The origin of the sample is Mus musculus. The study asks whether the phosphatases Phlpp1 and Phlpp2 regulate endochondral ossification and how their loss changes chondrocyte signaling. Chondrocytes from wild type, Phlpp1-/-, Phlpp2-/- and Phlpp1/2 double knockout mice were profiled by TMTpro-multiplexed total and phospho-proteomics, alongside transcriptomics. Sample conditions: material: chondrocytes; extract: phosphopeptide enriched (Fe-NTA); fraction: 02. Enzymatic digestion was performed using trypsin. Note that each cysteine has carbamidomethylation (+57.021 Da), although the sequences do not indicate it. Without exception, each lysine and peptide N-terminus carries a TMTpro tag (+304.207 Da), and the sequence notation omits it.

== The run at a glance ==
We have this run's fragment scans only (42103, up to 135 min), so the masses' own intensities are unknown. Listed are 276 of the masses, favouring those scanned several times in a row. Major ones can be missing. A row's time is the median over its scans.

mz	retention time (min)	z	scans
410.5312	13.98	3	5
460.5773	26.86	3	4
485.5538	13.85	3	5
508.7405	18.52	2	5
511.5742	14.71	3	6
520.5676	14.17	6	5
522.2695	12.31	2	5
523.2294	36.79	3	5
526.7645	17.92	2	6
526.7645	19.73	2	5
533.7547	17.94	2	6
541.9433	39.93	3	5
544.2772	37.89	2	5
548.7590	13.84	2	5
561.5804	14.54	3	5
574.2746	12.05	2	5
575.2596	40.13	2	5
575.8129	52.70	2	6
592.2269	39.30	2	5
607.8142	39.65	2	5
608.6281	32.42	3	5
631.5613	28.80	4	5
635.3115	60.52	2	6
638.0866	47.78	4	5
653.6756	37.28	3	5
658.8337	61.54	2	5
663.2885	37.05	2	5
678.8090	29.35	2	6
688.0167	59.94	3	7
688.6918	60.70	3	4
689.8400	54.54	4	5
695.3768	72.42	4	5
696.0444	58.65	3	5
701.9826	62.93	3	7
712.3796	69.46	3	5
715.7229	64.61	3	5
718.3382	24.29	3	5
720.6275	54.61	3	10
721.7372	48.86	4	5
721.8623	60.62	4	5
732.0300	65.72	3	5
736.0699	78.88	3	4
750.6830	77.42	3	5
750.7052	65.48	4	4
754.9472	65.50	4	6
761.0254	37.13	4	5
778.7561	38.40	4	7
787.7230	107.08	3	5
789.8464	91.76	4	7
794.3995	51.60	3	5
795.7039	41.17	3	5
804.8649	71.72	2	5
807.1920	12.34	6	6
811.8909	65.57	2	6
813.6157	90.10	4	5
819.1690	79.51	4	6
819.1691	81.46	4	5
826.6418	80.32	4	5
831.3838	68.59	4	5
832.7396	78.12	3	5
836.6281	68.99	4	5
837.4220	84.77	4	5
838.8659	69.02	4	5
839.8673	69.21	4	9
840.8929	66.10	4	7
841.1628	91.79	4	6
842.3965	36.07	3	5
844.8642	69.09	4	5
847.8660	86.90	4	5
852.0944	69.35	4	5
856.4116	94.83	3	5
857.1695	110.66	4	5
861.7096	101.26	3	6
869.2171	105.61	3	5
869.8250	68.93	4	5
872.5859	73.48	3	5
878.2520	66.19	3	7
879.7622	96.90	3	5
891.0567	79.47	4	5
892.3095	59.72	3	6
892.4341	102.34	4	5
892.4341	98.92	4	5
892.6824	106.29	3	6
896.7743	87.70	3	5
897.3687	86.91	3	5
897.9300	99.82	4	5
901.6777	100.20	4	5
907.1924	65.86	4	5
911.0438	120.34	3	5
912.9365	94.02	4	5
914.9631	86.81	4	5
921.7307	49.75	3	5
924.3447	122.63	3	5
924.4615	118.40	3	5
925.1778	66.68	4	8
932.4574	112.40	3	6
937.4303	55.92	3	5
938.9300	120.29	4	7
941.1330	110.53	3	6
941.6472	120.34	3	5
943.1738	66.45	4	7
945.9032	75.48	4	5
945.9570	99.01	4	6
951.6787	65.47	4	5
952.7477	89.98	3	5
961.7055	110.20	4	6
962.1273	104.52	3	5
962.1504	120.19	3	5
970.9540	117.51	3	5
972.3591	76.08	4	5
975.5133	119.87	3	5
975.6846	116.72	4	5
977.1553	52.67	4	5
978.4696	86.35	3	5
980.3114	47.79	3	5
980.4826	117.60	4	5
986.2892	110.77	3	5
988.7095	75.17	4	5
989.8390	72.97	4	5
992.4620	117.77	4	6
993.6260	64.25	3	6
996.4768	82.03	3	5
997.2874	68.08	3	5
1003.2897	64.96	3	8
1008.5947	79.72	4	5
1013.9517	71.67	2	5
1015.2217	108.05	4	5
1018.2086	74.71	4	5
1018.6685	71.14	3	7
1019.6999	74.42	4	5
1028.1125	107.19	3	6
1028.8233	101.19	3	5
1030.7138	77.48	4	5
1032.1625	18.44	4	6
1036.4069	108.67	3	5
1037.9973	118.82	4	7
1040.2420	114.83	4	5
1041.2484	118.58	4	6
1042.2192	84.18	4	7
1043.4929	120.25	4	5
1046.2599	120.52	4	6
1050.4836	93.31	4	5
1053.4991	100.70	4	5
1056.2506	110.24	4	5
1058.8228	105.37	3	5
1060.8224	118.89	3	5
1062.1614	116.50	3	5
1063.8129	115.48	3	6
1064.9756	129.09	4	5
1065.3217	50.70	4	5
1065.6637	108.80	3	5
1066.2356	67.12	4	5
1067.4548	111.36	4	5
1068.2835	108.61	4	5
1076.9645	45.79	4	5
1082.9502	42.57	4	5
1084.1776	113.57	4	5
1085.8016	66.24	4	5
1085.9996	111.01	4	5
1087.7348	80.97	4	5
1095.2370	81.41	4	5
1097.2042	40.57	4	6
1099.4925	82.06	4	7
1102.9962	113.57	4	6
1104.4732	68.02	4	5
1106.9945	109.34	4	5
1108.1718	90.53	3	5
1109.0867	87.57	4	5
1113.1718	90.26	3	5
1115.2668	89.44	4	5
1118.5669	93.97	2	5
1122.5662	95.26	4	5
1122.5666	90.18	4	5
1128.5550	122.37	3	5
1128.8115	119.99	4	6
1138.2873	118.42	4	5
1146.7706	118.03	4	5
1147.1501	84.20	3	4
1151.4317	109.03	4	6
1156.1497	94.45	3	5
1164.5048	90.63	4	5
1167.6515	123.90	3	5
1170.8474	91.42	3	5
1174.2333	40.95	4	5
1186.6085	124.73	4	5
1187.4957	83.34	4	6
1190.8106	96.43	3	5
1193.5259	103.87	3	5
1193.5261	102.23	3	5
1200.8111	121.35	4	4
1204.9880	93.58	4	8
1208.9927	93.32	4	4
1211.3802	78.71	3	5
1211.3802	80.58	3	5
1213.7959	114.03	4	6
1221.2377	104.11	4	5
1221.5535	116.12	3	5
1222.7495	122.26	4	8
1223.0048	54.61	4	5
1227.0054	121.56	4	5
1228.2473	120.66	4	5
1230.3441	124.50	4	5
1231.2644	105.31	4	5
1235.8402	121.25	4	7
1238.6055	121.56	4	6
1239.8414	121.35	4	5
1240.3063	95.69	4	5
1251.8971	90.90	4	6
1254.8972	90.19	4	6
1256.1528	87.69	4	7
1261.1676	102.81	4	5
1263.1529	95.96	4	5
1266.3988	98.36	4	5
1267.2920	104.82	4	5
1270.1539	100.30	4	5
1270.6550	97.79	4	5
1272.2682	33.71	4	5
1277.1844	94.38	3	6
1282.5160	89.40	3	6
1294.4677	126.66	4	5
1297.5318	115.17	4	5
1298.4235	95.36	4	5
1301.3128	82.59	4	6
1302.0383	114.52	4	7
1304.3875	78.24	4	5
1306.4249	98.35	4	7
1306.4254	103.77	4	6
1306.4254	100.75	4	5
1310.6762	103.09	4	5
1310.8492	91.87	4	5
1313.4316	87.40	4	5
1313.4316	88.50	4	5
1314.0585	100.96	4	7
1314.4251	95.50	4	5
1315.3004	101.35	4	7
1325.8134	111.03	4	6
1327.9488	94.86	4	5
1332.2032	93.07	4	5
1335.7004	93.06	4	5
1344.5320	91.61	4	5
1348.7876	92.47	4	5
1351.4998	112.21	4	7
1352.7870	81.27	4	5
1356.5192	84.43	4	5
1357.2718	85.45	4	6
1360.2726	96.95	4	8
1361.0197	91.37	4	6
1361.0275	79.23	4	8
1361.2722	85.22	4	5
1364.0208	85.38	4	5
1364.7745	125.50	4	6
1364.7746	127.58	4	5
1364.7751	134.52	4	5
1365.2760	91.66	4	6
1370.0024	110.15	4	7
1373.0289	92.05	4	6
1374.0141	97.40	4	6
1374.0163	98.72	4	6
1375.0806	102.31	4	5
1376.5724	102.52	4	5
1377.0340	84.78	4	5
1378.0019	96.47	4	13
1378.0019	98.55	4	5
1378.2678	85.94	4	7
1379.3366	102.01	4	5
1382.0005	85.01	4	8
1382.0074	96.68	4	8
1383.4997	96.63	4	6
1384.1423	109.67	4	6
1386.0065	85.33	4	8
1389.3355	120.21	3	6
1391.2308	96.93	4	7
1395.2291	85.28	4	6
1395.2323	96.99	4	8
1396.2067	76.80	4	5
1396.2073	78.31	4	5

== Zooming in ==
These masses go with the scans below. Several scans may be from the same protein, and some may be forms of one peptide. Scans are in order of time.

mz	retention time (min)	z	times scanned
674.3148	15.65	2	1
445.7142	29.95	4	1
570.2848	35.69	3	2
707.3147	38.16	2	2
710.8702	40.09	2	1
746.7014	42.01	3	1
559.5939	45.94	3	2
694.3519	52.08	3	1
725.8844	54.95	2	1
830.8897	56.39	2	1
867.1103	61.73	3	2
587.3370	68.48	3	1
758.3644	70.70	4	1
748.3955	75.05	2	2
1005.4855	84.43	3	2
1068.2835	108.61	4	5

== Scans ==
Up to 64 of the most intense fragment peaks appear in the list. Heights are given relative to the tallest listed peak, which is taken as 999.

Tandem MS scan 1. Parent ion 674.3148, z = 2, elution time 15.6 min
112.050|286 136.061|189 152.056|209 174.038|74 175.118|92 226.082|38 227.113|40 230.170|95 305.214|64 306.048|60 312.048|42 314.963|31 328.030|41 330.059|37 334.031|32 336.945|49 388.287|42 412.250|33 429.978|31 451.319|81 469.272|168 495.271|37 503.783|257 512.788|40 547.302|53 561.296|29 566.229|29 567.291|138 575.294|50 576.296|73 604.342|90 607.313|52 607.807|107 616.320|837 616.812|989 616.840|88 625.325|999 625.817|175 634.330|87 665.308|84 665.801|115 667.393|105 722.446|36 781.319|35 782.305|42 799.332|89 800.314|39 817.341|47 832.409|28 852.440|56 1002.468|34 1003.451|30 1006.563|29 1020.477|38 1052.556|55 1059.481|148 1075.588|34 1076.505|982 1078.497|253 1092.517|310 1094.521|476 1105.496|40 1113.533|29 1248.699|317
Proposed peptide: not identified

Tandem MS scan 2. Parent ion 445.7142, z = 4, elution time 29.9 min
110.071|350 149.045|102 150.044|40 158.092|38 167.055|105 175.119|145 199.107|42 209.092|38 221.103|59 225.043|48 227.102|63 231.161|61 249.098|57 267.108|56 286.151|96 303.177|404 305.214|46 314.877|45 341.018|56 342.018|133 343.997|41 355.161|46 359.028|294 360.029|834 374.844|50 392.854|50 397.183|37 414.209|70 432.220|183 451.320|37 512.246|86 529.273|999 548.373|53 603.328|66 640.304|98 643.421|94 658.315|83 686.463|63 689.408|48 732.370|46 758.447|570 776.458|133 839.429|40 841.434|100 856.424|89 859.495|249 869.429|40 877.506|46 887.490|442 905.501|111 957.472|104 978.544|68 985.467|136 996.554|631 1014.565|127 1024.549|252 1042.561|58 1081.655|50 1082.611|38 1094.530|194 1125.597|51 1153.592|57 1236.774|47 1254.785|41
Proposed peptide: RLS[Phospho]DEHEPEQR 0.99
Protein: Lariat debranching enzyme (Dbr1, Q923B1)
Annotated peaks: y4 at 529.27, b4-98 at 758.45, b5-98 at 887.49, y2 at 303.18, Imm-H at 110.07, b6-98 at 1024.55, y3 at 432.22, y1 at 175.12, b5 at 985.47, a5 at 957.47, y5-18 at 640.30, y2-17 at 286.15, b3-98 at 643.42, b4 at 856.42, y4-17 at 512.25, y5 at 658.32, y3-18 at 414.21, int EP at 227.10, b1^2 at 231.16, int EH-18 at 249.10, b7-98 at 1153.59, int EH at 267.11, b6^3 at 374.84, cleaved tag at 305.21, int PEQ at 355.16, int EP-28 at 199.11, y1-17 at 158.09, int EP-18 at 209.09

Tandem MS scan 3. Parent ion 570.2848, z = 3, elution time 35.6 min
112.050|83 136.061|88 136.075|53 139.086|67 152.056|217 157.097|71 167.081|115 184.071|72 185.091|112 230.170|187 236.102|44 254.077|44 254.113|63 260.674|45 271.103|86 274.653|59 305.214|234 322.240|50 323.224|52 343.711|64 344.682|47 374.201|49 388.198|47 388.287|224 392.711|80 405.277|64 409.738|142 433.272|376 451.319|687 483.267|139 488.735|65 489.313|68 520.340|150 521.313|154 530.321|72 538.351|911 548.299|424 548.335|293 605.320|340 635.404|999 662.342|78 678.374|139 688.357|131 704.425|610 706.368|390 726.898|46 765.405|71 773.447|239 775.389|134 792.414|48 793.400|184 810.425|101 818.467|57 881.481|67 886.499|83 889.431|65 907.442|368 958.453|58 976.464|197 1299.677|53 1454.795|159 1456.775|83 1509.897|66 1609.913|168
Proposed peptide: QDGTSNS[Phospho]PSK 0.99
Protein: Zinc finger protein 800 (Znf800, Q0VEE6)
Annotated peaks: y3 at 635.40, y2 at 538.35, y1 at 451.32, y4-98 at 704.43, b2 at 548.30, b4 at 706.37, b1 at 433.27, b6 at 907.44, b3 at 605.32, cleaved tag at 305.21, b7-98 at 976.46, b5 at 793.40, y2-18 at 520.34, y5-98^2 at 409.74, a4 at 678.37, b5-18 at 775.39, b4-18 at 688.36, int PS-18 at 167.08, int PS at 185.09, a5 at 765.41, int PS-28 at 157.10, b6-18 at 889.43, a1 at 405.28, y5-98 at 818.47, y2-18^2 at 260.67

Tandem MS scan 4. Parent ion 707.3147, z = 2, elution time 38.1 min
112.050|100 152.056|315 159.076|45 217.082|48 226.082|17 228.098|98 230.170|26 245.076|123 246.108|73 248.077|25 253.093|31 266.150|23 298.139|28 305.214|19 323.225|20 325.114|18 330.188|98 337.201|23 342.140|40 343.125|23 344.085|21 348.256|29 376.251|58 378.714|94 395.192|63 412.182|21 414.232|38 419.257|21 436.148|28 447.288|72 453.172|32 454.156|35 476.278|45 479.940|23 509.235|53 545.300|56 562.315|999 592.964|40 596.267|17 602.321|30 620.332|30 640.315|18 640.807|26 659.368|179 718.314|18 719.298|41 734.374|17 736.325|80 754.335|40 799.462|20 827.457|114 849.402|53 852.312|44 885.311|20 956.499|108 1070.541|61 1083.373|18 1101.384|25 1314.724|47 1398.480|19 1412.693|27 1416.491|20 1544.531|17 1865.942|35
Proposed peptide: AADPPAENSS[Phospho]A 0.65; AADPPAENS[Phospho]SA 0.35
The site of the modification is ambiguous.
Protein: Y-box-binding protein 1 (Ybx1, P62960)
Annotated peaks, assuming the first: b3 at 562.32, b4 at 659.37, b6 at 827.46, b7 at 956.50, y3-98 at 246.11, b2 at 447.29, int PPAE at 395.19, b8 at 1070.54, b1 at 376.25, int PPAEN at 509.24, y2-98 at 159.08, y8 at 852.31, y8-98 at 754.34, a1 at 348.26, int PAE at 298.14, int PPA at 266.15, int PAEN at 412.18, y3 at 344.09, a6 at 799.46, cleaved tag at 305.21, int PPAENS at 596.27

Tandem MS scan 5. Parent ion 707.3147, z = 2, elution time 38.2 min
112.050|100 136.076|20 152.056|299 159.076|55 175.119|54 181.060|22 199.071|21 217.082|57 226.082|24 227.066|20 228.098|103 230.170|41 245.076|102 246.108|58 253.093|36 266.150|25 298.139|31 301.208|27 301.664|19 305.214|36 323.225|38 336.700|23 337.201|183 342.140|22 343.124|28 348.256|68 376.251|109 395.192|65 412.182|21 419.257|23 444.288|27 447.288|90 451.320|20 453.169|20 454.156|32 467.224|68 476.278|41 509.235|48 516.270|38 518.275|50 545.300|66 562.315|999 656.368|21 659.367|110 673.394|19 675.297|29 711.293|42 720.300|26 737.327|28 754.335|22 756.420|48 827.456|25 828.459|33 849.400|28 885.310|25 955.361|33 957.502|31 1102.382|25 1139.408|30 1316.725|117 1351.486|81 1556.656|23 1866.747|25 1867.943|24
Proposed peptide: AADPPAENSS[Phospho]A 0.55; AADPPAENS[Phospho]SA 0.45
The site of the modification is ambiguous.
Protein: Y-box-binding protein 1 (Ybx1, P62960)
Annotated peaks, assuming the first: b3 at 562.32, b4 at 659.37, b1 at 376.25, b2 at 447.29, a1 at 348.26, int PPAE at 395.19, y3-98 at 246.11, y2-98 at 159.08, b5 at 756.42, int PPAEN at 509.24, cleaved tag at 305.21, int PAE at 298.14, int PPA at 266.15, b6 at 827.46, y8-98 at 754.34, int PAEN at 412.18

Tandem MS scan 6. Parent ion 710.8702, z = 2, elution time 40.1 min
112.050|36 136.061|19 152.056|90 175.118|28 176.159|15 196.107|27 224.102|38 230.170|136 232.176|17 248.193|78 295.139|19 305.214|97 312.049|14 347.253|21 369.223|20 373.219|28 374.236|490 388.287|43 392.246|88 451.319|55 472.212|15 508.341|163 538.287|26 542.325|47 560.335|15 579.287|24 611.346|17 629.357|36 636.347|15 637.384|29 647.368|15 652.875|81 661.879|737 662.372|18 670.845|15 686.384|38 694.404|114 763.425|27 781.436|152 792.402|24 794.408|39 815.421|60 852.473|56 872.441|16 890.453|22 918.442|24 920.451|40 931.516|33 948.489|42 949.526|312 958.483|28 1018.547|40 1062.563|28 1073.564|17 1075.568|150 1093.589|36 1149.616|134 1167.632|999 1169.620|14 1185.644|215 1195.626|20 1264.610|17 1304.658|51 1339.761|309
Proposed peptide: S[Phospho]PASGEGK 0.99
Protein: Lariat debranching enzyme (Dbr1, Q923B1)
Annotated peaks: precursor-98^2 at 661.88, y7 at 949.53, y2 at 508.34, y5 at 781.44, y4 at 694.40, cleaved tag at 305.21, b6-98 at 815.42, y6 at 852.47, y1 at 451.32, b3-98 at 542.33, b5-98 at 686.38, b4-98 at 629.36, y7-18 at 931.52, y3 at 637.38, y5-18 at 763.43, b7-98 at 872.44, b1 at 472.21

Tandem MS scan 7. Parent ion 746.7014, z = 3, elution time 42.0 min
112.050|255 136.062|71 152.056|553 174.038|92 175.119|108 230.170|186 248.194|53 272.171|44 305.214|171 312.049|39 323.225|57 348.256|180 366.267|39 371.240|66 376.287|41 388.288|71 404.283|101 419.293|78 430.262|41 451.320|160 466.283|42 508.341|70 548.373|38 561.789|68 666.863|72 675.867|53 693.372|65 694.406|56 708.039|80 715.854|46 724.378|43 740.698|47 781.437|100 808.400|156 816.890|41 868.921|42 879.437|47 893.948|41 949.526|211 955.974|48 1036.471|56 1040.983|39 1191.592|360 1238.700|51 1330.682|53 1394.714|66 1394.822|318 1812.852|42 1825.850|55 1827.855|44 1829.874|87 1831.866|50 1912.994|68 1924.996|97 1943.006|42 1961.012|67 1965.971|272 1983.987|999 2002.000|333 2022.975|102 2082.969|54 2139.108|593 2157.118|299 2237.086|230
Against scan 6, this peptide measures about 817.36 Da heavier. The peaks in common include that scan's y1, y2, y4, y5 and y7.
Proposed peptide: VSSDDASRS[Phospho]PASGEGK 0.98
Protein: Lariat debranching enzyme (Dbr1, Q923B1)
Annotated peaks: b9-98 at 1191.59, y7 at 949.53, cleaved tag at 305.21, y1 at 451.32, b5 at 808.40, b1 at 404.28, y5 at 781.44, y11-98^2 at 666.86, y2 at 508.34, b8^2 at 561.79, b4 at 693.37, y4 at 694.41, b6 at 879.44, precursor-18^3 at 740.70, y11^2 at 715.85, y12-98^2 at 724.38, y15-98^2 at 868.92, b14-98^2 at 816.89, a1 at 376.29

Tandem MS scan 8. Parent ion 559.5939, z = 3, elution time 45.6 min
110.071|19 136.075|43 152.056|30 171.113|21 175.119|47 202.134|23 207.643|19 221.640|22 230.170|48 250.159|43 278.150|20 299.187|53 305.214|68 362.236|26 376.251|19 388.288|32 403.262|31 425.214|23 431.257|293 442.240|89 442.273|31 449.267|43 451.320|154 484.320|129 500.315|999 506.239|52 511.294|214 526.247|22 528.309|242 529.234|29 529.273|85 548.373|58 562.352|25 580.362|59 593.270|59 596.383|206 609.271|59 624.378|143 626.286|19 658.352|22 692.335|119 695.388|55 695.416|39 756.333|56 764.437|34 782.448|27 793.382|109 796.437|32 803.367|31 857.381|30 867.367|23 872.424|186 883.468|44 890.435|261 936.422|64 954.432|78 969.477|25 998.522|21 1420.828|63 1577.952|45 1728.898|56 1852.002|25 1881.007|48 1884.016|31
Proposed peptide: GS[Phospho]PPPTYSPSM[Oxidation]R 0.95
Protein: Protein tweety homolog 2 (Ttyh2, Q3TH73)
Annotated peaks: b2-98 at 431.26, y8-64 at 890.44, b3-98 at 528.31, y6-64 at 692.34, y7-64 at 793.38, y4-64 at 442.24, y5-64 at 529.27, y8 at 954.43, cleaved tag at 305.21, y8-18 at 936.42, y5 at 593.27, y6 at 756.33, y4 at 506.24, y1 at 175.12, Imm-Y at 136.08, y7 at 857.38, b2 at 529.23, b1 at 362.24, y9^2 at 526.25, b3 at 626.29

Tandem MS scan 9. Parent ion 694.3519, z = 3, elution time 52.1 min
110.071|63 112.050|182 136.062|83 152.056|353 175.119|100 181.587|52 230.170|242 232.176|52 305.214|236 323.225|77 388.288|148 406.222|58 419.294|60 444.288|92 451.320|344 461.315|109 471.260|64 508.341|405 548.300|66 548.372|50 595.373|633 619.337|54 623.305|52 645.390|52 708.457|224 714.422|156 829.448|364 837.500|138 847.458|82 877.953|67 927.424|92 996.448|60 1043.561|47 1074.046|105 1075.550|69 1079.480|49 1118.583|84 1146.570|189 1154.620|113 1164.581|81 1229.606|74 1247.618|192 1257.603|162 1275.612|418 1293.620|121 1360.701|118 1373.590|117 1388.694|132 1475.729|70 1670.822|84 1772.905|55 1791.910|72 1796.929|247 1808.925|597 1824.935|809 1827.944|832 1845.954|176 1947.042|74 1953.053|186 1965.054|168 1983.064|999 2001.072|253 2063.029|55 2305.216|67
Proposed peptide: RPSS[Phospho]DSTEELSGK 0.75; RPS[Phospho]SDSTEELSGK 0.15; RPSSDS[Phospho]TEELSGK 0.05
The site of the modification is ambiguous.
Protein: MICAL-like protein 2 (Micall2, Q3TN34)
Annotated peaks, assuming the first: y3 at 595.37, b9-98 at 1275.61, y2 at 508.34, b5-98 at 829.45, y1 at 451.32, cleaved tag at 305.21, y4 at 708.46, b8-98 at 1146.57, b4-98 at 714.42, y5 at 837.50, b10-98 at 1388.69, b9 at 1373.59, y8 at 1154.62, b1 at 461.32, b5 at 927.42, b11-98 at 1475.73, b6-18 at 996.45

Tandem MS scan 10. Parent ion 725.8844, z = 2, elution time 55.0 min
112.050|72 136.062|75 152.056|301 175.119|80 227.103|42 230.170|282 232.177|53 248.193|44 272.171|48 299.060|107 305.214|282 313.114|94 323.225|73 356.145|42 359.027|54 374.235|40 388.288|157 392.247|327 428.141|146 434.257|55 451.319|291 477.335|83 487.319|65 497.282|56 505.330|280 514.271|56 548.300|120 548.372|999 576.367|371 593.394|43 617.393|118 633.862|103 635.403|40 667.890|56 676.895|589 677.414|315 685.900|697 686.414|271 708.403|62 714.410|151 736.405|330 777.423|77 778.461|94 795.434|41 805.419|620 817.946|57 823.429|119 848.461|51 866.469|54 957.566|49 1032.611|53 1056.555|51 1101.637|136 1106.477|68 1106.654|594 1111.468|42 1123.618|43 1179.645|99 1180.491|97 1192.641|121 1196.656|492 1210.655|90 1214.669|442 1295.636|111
Proposed peptide: SIACS[Phospho]PK 0.99
Protein: Serine/threonine-protein kinase SMG1 (Smg1, Q8BKX6)
Annotated peaks: y2 at 548.37, b5-98 at 805.42, precursor-98^2 at 676.90, b3 at 576.37, b1 at 392.25, y1 at 451.32, cleaved tag at 305.21, b2 at 505.33, y3-98 at 617.39, a2 at 477.34, y4-98 at 777.42, b2-18 at 487.32, y5-98 at 848.46

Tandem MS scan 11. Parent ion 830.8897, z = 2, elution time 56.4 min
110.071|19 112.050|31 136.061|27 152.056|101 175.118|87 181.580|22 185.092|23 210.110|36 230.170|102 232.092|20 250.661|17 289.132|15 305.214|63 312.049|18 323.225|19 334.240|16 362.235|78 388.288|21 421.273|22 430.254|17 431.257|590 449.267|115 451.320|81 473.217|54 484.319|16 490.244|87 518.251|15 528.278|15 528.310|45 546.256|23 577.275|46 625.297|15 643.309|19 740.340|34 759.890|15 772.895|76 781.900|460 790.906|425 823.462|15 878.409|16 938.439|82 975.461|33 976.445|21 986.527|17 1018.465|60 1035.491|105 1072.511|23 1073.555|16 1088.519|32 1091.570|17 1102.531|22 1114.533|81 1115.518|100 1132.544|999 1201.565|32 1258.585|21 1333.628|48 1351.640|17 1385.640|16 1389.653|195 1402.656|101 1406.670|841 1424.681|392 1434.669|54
Against scan 8, this peptide measures about 16.00 Da lighter. Recurring here: scan 8's b1 and y1. Shifted by that mass, divided by the ion's charge: that scan's y4 to 490.24, y5 to 577.28, y6 to 740.34, y8 to 938.44, y9^2 to 518.25.
Proposed peptide: GS[Phospho]PPPTYSPSMR 0.99
Protein: Protein tweety homolog 2 (Ttyh2, Q3TH73)
Annotated peaks: y10 at 1132.54, b2-98 at 431.26, precursor-98^2 at 781.90, y9 at 1035.49, y10-17 at 1115.52, y4 at 490.24, y1 at 175.12, y8 at 938.44, y10-18 at 1114.53, b1 at 362.24, cleaved tag at 305.21, y9-17 at 1018.47, y4-17 at 473.22, y5 at 577.28, b3-98 at 528.31, y6 at 740.34, y11-98 at 1201.57, int PPTYS at 546.26, int SP at 185.09, int PPPTYS at 643.31, b7-98 at 986.53, b8-98 at 1073.56, a1 at 334.24, b6-98 at 823.46, y9^2 at 518.25, y2-17 at 289.13

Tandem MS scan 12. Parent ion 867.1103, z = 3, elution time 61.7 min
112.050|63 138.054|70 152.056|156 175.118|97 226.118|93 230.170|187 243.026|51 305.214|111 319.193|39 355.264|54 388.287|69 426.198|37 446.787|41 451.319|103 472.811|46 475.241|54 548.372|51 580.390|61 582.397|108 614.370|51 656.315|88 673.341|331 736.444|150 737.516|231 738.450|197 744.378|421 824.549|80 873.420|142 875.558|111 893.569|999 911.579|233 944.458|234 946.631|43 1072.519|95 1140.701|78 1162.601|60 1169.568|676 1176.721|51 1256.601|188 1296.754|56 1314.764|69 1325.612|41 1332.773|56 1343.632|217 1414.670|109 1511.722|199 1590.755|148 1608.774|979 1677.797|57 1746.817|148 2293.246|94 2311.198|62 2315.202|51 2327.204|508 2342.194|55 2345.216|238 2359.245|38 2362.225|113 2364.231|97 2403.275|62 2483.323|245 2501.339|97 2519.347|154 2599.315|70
Proposed peptide: KSS[Phospho]PPASSPQAEAPTGGWR 0.90; KSSPPAS[Phospho]SPQAEAPTGGWR 0.05
The site of the modification is ambiguous.
Protein: G protein-coupled receptor kinase (GRK6, O70296)
Annotated peaks, assuming the first: b3-98 at 893.57, y16 at 1608.77, y11 at 1169.57, y7 at 744.38, y6 at 673.34, y9 at 944.46, b1 at 737.52, y13 at 1343.63, y15 at 1511.72, y12 at 1256.60, y16-18 at 1590.76, y8 at 873.42, cleaved tag at 305.21, y14 at 1414.67, y1 at 175.12, y10 at 1072.52, int PQ at 226.12, y6-17 at 656.32, b2 at 824.55, precursor at 2599.32, y17-98 at 1677.80, b8-98 at 1332.77, y4 at 475.24, y13-18 at 1325.61, int PQAE at 426.20

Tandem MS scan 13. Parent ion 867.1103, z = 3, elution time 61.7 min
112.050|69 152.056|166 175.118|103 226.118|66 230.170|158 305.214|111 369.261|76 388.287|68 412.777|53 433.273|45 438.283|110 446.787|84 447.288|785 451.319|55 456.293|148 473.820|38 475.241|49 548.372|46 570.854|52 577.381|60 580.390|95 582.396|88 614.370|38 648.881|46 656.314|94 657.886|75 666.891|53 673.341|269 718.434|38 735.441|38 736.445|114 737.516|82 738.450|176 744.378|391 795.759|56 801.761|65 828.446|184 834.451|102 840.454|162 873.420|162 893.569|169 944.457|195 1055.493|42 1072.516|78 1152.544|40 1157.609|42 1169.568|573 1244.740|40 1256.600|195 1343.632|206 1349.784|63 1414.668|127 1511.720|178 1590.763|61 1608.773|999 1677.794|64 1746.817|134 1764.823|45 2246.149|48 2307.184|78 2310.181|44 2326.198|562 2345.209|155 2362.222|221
The same precursor as scan 12 and at about the same time. Recurring here: scan 12's y9, y10, y11, y12, y13, y14, y15 and y16.
Proposed peptide: KSS[Phospho]PPASSPQAEAPTGGWR 0.99
Protein: G protein-coupled receptor kinase (GRK6, O70296)
Annotated peaks: y16 at 1608.77, b3-98^2 at 447.29, y11 at 1169.57, y7 at 744.38, y6 at 673.34, y13 at 1343.63, y9 at 944.46, y12 at 1256.60, y15 at 1511.72, b3-98 at 893.57, y8 at 873.42, y14 at 1414.67, cleaved tag at 305.21, y1 at 175.12, precursor-98^3 at 834.45, y6-17 at 656.31, b1 at 737.52, y10 at 1072.52, b1^2 at 369.26, int PQ at 226.12, y17-98 at 1677.79, y16-18 at 1590.76, b8-98^2 at 666.89, b2^2 at 412.78, y4 at 475.24, y18-98 at 1764.82, y10-17 at 1055.49, y11-17 at 1152.54

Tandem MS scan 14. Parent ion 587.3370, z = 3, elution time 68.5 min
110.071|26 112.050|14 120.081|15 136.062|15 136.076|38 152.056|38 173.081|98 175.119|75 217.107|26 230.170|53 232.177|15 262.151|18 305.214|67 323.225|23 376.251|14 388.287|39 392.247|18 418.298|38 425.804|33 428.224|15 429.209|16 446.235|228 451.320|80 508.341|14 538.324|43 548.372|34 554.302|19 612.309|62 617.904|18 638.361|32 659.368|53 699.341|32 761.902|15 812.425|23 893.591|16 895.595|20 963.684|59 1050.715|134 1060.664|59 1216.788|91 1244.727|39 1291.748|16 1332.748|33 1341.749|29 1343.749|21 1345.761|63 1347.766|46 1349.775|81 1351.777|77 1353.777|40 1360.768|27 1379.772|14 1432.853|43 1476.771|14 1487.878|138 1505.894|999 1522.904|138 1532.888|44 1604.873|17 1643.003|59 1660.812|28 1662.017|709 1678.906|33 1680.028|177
Proposed peptide: LKLSPS[Phospho]PSSR 0.99
Protein: Lamin-B1 (Lmnb1, P14733) (or a close relative)
Annotated peaks: y4 at 446.24, b4 at 1050.72, b6-98 at 1216.79, y1 at 175.12, cleaved tag at 305.21, y6-98 at 612.31, b3 at 963.68, y9-98 at 1244.73, b1 at 418.30, b2^2 at 425.80, y7-98 at 699.34, y8-98 at 812.43, y2 at 262.15, y4-17 at 429.21, y4-18 at 428.22

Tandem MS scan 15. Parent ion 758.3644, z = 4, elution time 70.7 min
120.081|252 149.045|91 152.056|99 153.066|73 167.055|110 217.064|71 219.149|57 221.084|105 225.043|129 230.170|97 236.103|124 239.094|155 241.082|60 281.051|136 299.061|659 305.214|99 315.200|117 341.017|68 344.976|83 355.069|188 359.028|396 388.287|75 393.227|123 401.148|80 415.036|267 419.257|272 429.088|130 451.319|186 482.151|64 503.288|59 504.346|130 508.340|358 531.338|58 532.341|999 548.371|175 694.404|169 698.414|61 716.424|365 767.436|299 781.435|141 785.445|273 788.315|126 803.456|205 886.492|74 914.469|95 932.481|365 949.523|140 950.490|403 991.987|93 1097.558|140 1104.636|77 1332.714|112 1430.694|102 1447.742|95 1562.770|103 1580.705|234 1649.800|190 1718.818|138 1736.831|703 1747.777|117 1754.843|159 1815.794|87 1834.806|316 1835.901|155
Against scan 7, the neutral mass is about 792.35 Da heavier. The peaks in common include scan 7's y1, y2, y4, y5 and y7.
Proposed peptide: NLPSSM[Oxidation]FVSSDDASRS[Phospho]PASGEGK 0.80; NLPSSM[Oxidation]FVSSDDAS[Phospho]RSPASGEGK 0.15
The site of the modification is ambiguous.
Protein: Lariat debranching enzyme (Dbr1, Q923B1)
Annotated peaks, assuming the first: b2 at 532.34, y15-98 at 1736.83, b6 at 950.49, b6-18 at 932.48, b4 at 716.42, y2 at 508.34, y15 at 1834.81, b5-18 at 785.45, b1 at 419.26, Imm-F at 120.08, b5 at 803.46, y14-98 at 1649.80, y1 at 451.32, y4 at 694.40, y16-98 at 1835.90, y5 at 781.44, y7 at 949.52, b7 at 1097.56, a2 at 504.35, y14 at 1747.78, y11-98 at 1332.71, y13-98 at 1562.77, y11 at 1430.69, cleaved tag at 305.21, y12-98 at 1447.74, y17-98^2 at 991.99, b6-64 at 886.49, b4-18 at 698.41

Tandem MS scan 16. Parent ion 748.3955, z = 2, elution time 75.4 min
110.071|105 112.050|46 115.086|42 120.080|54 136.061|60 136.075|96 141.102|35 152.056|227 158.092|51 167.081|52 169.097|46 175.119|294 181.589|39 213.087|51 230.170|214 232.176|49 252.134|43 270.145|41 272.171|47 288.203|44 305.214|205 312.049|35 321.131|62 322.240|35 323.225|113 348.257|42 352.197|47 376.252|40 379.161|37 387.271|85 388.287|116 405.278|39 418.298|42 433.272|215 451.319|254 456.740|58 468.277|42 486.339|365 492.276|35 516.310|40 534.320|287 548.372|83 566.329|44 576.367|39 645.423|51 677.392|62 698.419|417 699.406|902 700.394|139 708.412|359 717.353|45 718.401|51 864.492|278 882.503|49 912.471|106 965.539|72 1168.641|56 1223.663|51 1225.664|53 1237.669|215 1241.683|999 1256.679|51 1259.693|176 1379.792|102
Proposed peptide: QTPS[Phospho]PDVVLR 0.98
Protein: LIM and calponin homology domains-containing protein 1 (Limch1, Q3UH68)
Annotated peaks: precursor-98^2 at 699.41, y6 at 698.42, y4 at 486.34, y1 at 175.12, b2 at 534.32, y8-98 at 864.49, b1 at 433.27, cleaved tag at 305.21, b4-98 at 700.39, b6-98 at 912.47, y3 at 387.27, y9-98 at 965.54, int PD at 213.09, y1-17 at 158.09, y2 at 288.20, b2-18 at 516.31, a1 at 405.28

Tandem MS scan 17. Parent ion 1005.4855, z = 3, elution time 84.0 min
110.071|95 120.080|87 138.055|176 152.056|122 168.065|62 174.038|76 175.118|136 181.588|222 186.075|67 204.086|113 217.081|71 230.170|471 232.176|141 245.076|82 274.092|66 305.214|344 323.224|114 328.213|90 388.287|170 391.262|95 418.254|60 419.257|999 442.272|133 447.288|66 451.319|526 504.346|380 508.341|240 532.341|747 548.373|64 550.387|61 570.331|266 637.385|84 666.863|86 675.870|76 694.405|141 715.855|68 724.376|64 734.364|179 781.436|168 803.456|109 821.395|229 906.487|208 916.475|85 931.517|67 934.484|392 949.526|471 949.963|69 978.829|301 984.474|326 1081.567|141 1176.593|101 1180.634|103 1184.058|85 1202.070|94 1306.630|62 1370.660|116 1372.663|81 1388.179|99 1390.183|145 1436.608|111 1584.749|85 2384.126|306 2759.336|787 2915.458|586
Against scan 7, the neutral mass is about 776.35 Da heavier. Recurring here: that scan's y1, y2, y4, y5, y7 and y11^2. Shifted by that mass, divided by the ion's charge: that scan's b1 to 1180.63 (b8 here), b5 to 1584.75 (b12 here), b8^2 to 949.96 (b15^2 here).
Proposed peptide: NLPSSMFVSSDDASRS[Phospho]PASGEGK 0.98
Protein: Lariat debranching enzyme (Dbr1, Q923B1)
Annotated peaks: b1 at 419.26, b2 at 532.34, y1 at 451.32, y7 at 949.53, a2 at 504.35, cleaved tag at 305.21, b16-98^2 at 984.47, y2 at 508.34, y5 at 781.44, b7 at 1081.57, y4 at 694.41, b5 at 803.46, b8 at 1180.63, a1 at 391.26, Imm-F at 120.08, y11-98^2 at 666.86, b12 at 1584.75, y3 at 637.39, b15^2 at 949.96, y11^2 at 715.86, y7-18 at 931.52, y12-98^2 at 724.38

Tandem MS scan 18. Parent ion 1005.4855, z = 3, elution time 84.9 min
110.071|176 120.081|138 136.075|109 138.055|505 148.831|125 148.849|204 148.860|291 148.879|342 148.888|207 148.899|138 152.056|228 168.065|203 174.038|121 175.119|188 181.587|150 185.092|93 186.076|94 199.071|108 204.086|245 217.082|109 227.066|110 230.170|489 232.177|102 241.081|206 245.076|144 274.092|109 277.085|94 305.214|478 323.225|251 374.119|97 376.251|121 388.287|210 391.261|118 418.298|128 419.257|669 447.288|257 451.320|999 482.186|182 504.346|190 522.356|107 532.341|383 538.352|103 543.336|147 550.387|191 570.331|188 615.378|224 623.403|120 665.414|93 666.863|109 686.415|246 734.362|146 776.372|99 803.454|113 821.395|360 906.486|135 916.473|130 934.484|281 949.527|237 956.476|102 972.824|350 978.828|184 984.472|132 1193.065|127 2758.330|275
Same precursor as scan 17. Recurring here: scan 17's b1, b2, b5, y1 and y7.
Proposed peptide: NLPSSMFVSSDDASRS[Phospho]PASGEGK 0.75; NLPSSMFVSSDDAS[Phospho]RSPASGEGK 0.10; something unlisted 0.15
The site of the modification is ambiguous.
Protein: Lariat debranching enzyme (Dbr1, Q923B1)
Annotated peaks, assuming the first: y1 at 451.32, b1 at 419.26, cleaved tag at 305.21, b2 at 532.34, precursor-98^3 at 972.82, y7 at 949.53, a2 at 504.35, Imm-F at 120.08, b16-98^2 at 984.47, y21-98^2 at 1193.07, a1 at 391.26, b5 at 803.45, y11-98^2 at 666.86

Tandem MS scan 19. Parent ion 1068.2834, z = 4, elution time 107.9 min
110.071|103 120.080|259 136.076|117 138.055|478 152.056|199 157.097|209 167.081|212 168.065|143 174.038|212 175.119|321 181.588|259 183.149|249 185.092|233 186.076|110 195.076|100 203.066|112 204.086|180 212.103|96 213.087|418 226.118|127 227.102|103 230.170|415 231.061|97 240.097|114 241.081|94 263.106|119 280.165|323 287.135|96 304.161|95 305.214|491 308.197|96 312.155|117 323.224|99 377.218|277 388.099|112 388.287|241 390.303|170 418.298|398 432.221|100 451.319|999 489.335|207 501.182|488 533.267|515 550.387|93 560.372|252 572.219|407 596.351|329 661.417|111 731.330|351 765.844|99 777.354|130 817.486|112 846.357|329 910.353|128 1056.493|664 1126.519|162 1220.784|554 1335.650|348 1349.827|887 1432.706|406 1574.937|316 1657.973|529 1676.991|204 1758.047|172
Proposed peptide: LAALKDEPQTVPDVPSFGDSPPLS[Phospho]PIDM[Oxidation]DTQER 0.55; LAALKDEPQTVPDVPSFGDS[Phospho]PPLSPIDM[Oxidation]DTQER 0.25; LAALKDEPQTVPDVPS[Phospho]FGDSPPLSPIDM[Oxidation]DTQER 0.05; something unlisted 0.15
The site of the modification is ambiguous.
Protein: Transcription factor JunD (Jund, P15066)
Annotated peaks, assuming the first: b7 at 1349.83, y9-64 at 1056.49, b6 at 1220.78, b10-18 at 1657.97, y4 at 533.27, cleaved tag at 305.21, b1 at 418.30, y6-64 at 731.33, y7-64 at 846.36, y1 at 175.12, b9 at 1574.94, Imm-F at 120.08, b3 at 560.37, b2 at 489.34, a1 at 390.30, y7 at 910.35, int VPD at 312.16, int LKD at 661.42, y3 at 432.22, int PPL at 308.20, y2-17 at 287.14, y2 at 304.16

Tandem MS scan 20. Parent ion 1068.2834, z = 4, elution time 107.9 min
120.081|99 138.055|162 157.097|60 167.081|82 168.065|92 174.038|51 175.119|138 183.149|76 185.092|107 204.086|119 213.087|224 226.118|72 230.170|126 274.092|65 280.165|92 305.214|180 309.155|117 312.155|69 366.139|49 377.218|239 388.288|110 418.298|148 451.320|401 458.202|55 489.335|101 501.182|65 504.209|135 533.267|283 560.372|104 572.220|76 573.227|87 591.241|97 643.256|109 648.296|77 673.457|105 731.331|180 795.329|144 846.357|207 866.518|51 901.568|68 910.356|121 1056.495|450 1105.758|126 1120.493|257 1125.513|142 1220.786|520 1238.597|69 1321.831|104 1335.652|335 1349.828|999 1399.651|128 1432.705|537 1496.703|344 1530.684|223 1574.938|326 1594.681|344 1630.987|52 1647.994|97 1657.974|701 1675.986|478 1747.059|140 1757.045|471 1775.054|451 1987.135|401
Proposed peptide: LAALKDEPQTVPDVPSFGDSPPLS[Phospho]PIDM[Oxidation]DTQER 0.99
Protein: Transcription factor JunD (Jund, P15066)
Annotated peaks: b7 at 1349.83, b10-18 at 1657.97, b6 at 1220.79, b10 at 1675.99, b11-18 at 1757.05, b11 at 1775.05, y9-64 at 1056.50, b13 at 1987.14, y13-98 at 1496.70, y13 at 1594.68, b9 at 1574.94, y4 at 533.27, y9 at 1120.49, int PD at 213.09, y13-64 at 1530.68, y7-64 at 846.36, cleaved tag at 305.21, y6-64 at 731.33, b1 at 418.30, y6 at 795.33, a11 at 1747.06, y1 at 175.12, int PSFGD at 504.21, y12-98 at 1399.65, b5 at 1105.76, y7 at 910.36, int PS at 185.09, b4 at 673.46, a7 at 1321.83, b3 at 560.37, b2 at 489.34, Imm-F at 120.08, a10 at 1647.99, int PSFGDS at 591.24, int PS-18 at 167.08, y5 at 648.30, int PQ at 226.12, int VPD at 312.16, int PS-28 at 157.10

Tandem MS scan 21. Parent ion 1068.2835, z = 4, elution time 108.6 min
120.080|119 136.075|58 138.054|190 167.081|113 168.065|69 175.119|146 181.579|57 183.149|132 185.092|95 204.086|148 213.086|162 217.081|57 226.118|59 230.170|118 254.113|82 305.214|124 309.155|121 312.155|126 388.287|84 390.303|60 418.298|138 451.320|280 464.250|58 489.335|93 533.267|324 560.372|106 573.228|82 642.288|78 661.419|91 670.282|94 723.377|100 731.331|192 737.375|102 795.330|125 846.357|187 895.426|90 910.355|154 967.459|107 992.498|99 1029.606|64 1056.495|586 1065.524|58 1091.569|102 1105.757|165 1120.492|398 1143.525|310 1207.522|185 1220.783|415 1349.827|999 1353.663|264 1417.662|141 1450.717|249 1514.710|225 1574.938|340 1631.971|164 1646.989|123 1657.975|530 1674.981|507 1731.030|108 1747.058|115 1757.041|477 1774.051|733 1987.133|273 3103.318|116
The same precursor as scan 20. A modification may sit on another residue here, which would move the fragments between the two sites. The peaks in common include scan 20's b7, b9, b13, y1, y4, y6, y7 and y9.
Proposed peptide: LAALKDEPQTVPDVPSFGDS[Phospho]PPLSPIDM[Oxidation]DTQER 0.80; LAALKDEPQTVPDVPS[Phospho]FGDSPPLSPIDM[Oxidation]DTQER 0.20
The site of the modification is ambiguous.
Protein: Transcription factor JunD (Jund, P15066)
Annotated peaks, assuming the first: b7 at 1349.83, y9-64 at 1056.50, b10-18 at 1657.98, b11-18 at 1757.04, b6 at 1220.78, y9 at 1120.49, b9 at 1574.94, y4 at 533.27, y10-64 at 1143.53, b13 at 1987.13, y12-64 at 1353.66, y13-64 at 1450.72, y13 at 1514.71, y6-64 at 731.33, y7-64 at 846.36, y10 at 1207.52, b5 at 1105.76, int PD at 213.09, y7 at 910.36, y1 at 175.12, y12 at 1417.66, b1 at 418.30, int VPD at 312.16, y6 at 795.33, cleaved tag at 305.21, Imm-F at 120.08, int PS-18 at 167.08, b3 at 560.37, int PS at 185.09, b2 at 489.34, int LKD at 661.42, a1 at 390.30, int PQ at 226.12, int DT at 217.08

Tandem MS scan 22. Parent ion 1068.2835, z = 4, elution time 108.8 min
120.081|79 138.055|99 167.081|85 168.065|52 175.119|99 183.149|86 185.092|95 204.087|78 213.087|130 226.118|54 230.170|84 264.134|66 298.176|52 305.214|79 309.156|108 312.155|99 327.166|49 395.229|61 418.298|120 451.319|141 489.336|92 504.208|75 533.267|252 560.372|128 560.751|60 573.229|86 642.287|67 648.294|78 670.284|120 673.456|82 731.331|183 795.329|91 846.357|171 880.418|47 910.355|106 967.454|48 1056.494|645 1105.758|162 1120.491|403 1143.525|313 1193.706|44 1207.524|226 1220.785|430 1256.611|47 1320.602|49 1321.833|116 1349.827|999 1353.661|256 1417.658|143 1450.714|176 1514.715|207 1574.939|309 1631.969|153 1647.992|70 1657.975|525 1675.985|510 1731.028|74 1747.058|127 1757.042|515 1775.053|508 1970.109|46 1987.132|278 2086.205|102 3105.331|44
Same precursor as scan 20. A modification may sit on another residue here, which would move the fragments between the two sites. The peaks in common include scan 20's b11, b13, y1, y4, y5, y6, y7 and y9.
Proposed peptide: LAALKDEPQTVPDVPSFGDS[Phospho]PPLSPIDM[Oxidation]DTQER 0.80; LAALKDEPQTVPDVPS[Phospho]FGDSPPLSPIDM[Oxidation]DTQER 0.20
The site of the modification is ambiguous.
Protein: Transcription factor JunD (Jund, P15066)
Annotated peaks, assuming the first: b7 at 1349.83, y9-64 at 1056.49, b10-18 at 1657.98, b11-18 at 1757.04, b10 at 1675.99, b11 at 1775.05, b6 at 1220.79, y9 at 1120.49, y10-64 at 1143.53, b9 at 1574.94, b13 at 1987.13, y12-64 at 1353.66, y4 at 533.27, y10 at 1207.52, y13 at 1514.72, y6-64 at 731.33, y13-64 at 1450.71, y7-64 at 846.36, b5 at 1105.76, y12 at 1417.66, int PD at 213.09, b3 at 560.37, a11 at 1747.06, b1 at 418.30, a7 at 1321.83, int PQT-18 at 309.16, y7 at 910.36, b14 at 2086.21, int VPD at 312.16, y1 at 175.12, int PS at 185.09, b2 at 489.34, y6 at 795.33, int PS-18 at 167.08, b4 at 673.46, Imm-F at 120.08, cleaved tag at 305.21, y5 at 648.29, int PSFGD at 504.21, a10 at 1647.99, int PPLS at 395.23, y9^2 at 560.75, int PQ at 226.12, int TVP at 298.18, y11 at 1320.60, int PQT at 327.17, y11-64 at 1256.61, b13-17 at 1970.11

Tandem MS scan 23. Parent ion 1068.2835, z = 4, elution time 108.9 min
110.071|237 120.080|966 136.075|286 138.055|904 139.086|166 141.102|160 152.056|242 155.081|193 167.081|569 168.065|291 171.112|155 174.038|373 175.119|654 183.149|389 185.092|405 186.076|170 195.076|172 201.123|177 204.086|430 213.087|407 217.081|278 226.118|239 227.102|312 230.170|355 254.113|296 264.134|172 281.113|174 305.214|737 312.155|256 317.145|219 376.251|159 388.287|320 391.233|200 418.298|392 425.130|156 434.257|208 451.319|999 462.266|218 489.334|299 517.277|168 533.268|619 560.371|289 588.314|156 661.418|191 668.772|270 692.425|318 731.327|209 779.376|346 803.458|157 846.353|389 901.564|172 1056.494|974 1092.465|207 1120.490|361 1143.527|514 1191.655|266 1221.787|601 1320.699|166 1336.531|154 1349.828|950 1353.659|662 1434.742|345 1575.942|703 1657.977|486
Proposed peptide: LAALKDEPQTVPDVPSFGDSPPLS[Phospho]PIDM[Oxidation]DTQER 0.40; LAALKDEPQTVPDVPSFGDS[Phospho]PPLSPIDM[Oxidation]DTQER 0.15; something unlisted 0.45
The site of the modification is ambiguous.
Protein: Transcription factor JunD (Jund, P15066), if the peptide is right
Annotated peaks, assuming the first: y9-64 at 1056.49, Imm-F at 120.08, b7 at 1349.83, cleaved tag at 305.21, y1 at 175.12, y4 at 533.27, b10-18 at 1657.98, b1 at 418.30, y7-64 at 846.35, y9 at 1120.49, b2 at 489.33, b3 at 560.37, int VPD at 312.16, y6-64 at 731.33, int LKD at 661.42

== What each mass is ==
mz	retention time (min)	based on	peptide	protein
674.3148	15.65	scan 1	unassigned	-
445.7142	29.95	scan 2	RLS[Phospho]DEHEPEQR	Dbr1
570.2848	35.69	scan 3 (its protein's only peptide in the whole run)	QDGTSNS[Phospho]PSK	Znf800 (rests on one peptide)
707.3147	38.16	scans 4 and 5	AADPPAENSS[Phospho]A (site uncertain)	Ybx1
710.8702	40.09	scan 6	S[Phospho]PASGEGK	Dbr1
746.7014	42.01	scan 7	VSSDDASRS[Phospho]PASGEGK	Dbr1
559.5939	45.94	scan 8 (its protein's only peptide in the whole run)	GS[Phospho]PPPTYSPSM[Oxidation]R	Ttyh2 (rests on one peptide)
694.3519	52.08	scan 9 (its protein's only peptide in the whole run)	RPSS[Phospho]DSTEELSGK (site uncertain)	Micall2 (rests on one peptide)
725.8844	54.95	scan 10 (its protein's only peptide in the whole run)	SIACS[Phospho]PK	Smg1 (rests on one peptide)
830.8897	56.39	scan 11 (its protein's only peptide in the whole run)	GS[Phospho]PPPTYSPSMR	Ttyh2 (rests on one peptide)
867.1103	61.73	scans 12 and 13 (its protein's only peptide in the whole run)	KSS[Phospho]PPASSPQAEAPTGGWR	GRK6 (rests on one peptide)
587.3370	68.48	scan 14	LKLSPS[Phospho]PSSR	Lmnb1 (or a close relative)
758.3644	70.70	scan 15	NLPSSM[Oxidation]FVSSDDASRS[Phospho]PASGEGK (site uncertain)	Dbr1
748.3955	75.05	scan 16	QTPS[Phospho]PDVVLR	Limch1
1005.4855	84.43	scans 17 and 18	NLPSSMFVSSDDASRS[Phospho]PASGEGK	Dbr1
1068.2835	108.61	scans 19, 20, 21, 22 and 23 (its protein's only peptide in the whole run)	LAALKDEPQTVPDVPSFGDSPPLS[Phospho]PIDM[Oxidation]DTQER	Jund (rests on one peptide)

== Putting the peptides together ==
- Scans 2, 6, 7, 15, 17 and 18: 4 peptides of Lariat debranching enzyme (Dbr1, Q923B1). These scans cover residues 476-498 and 518-528 of its 550 residues.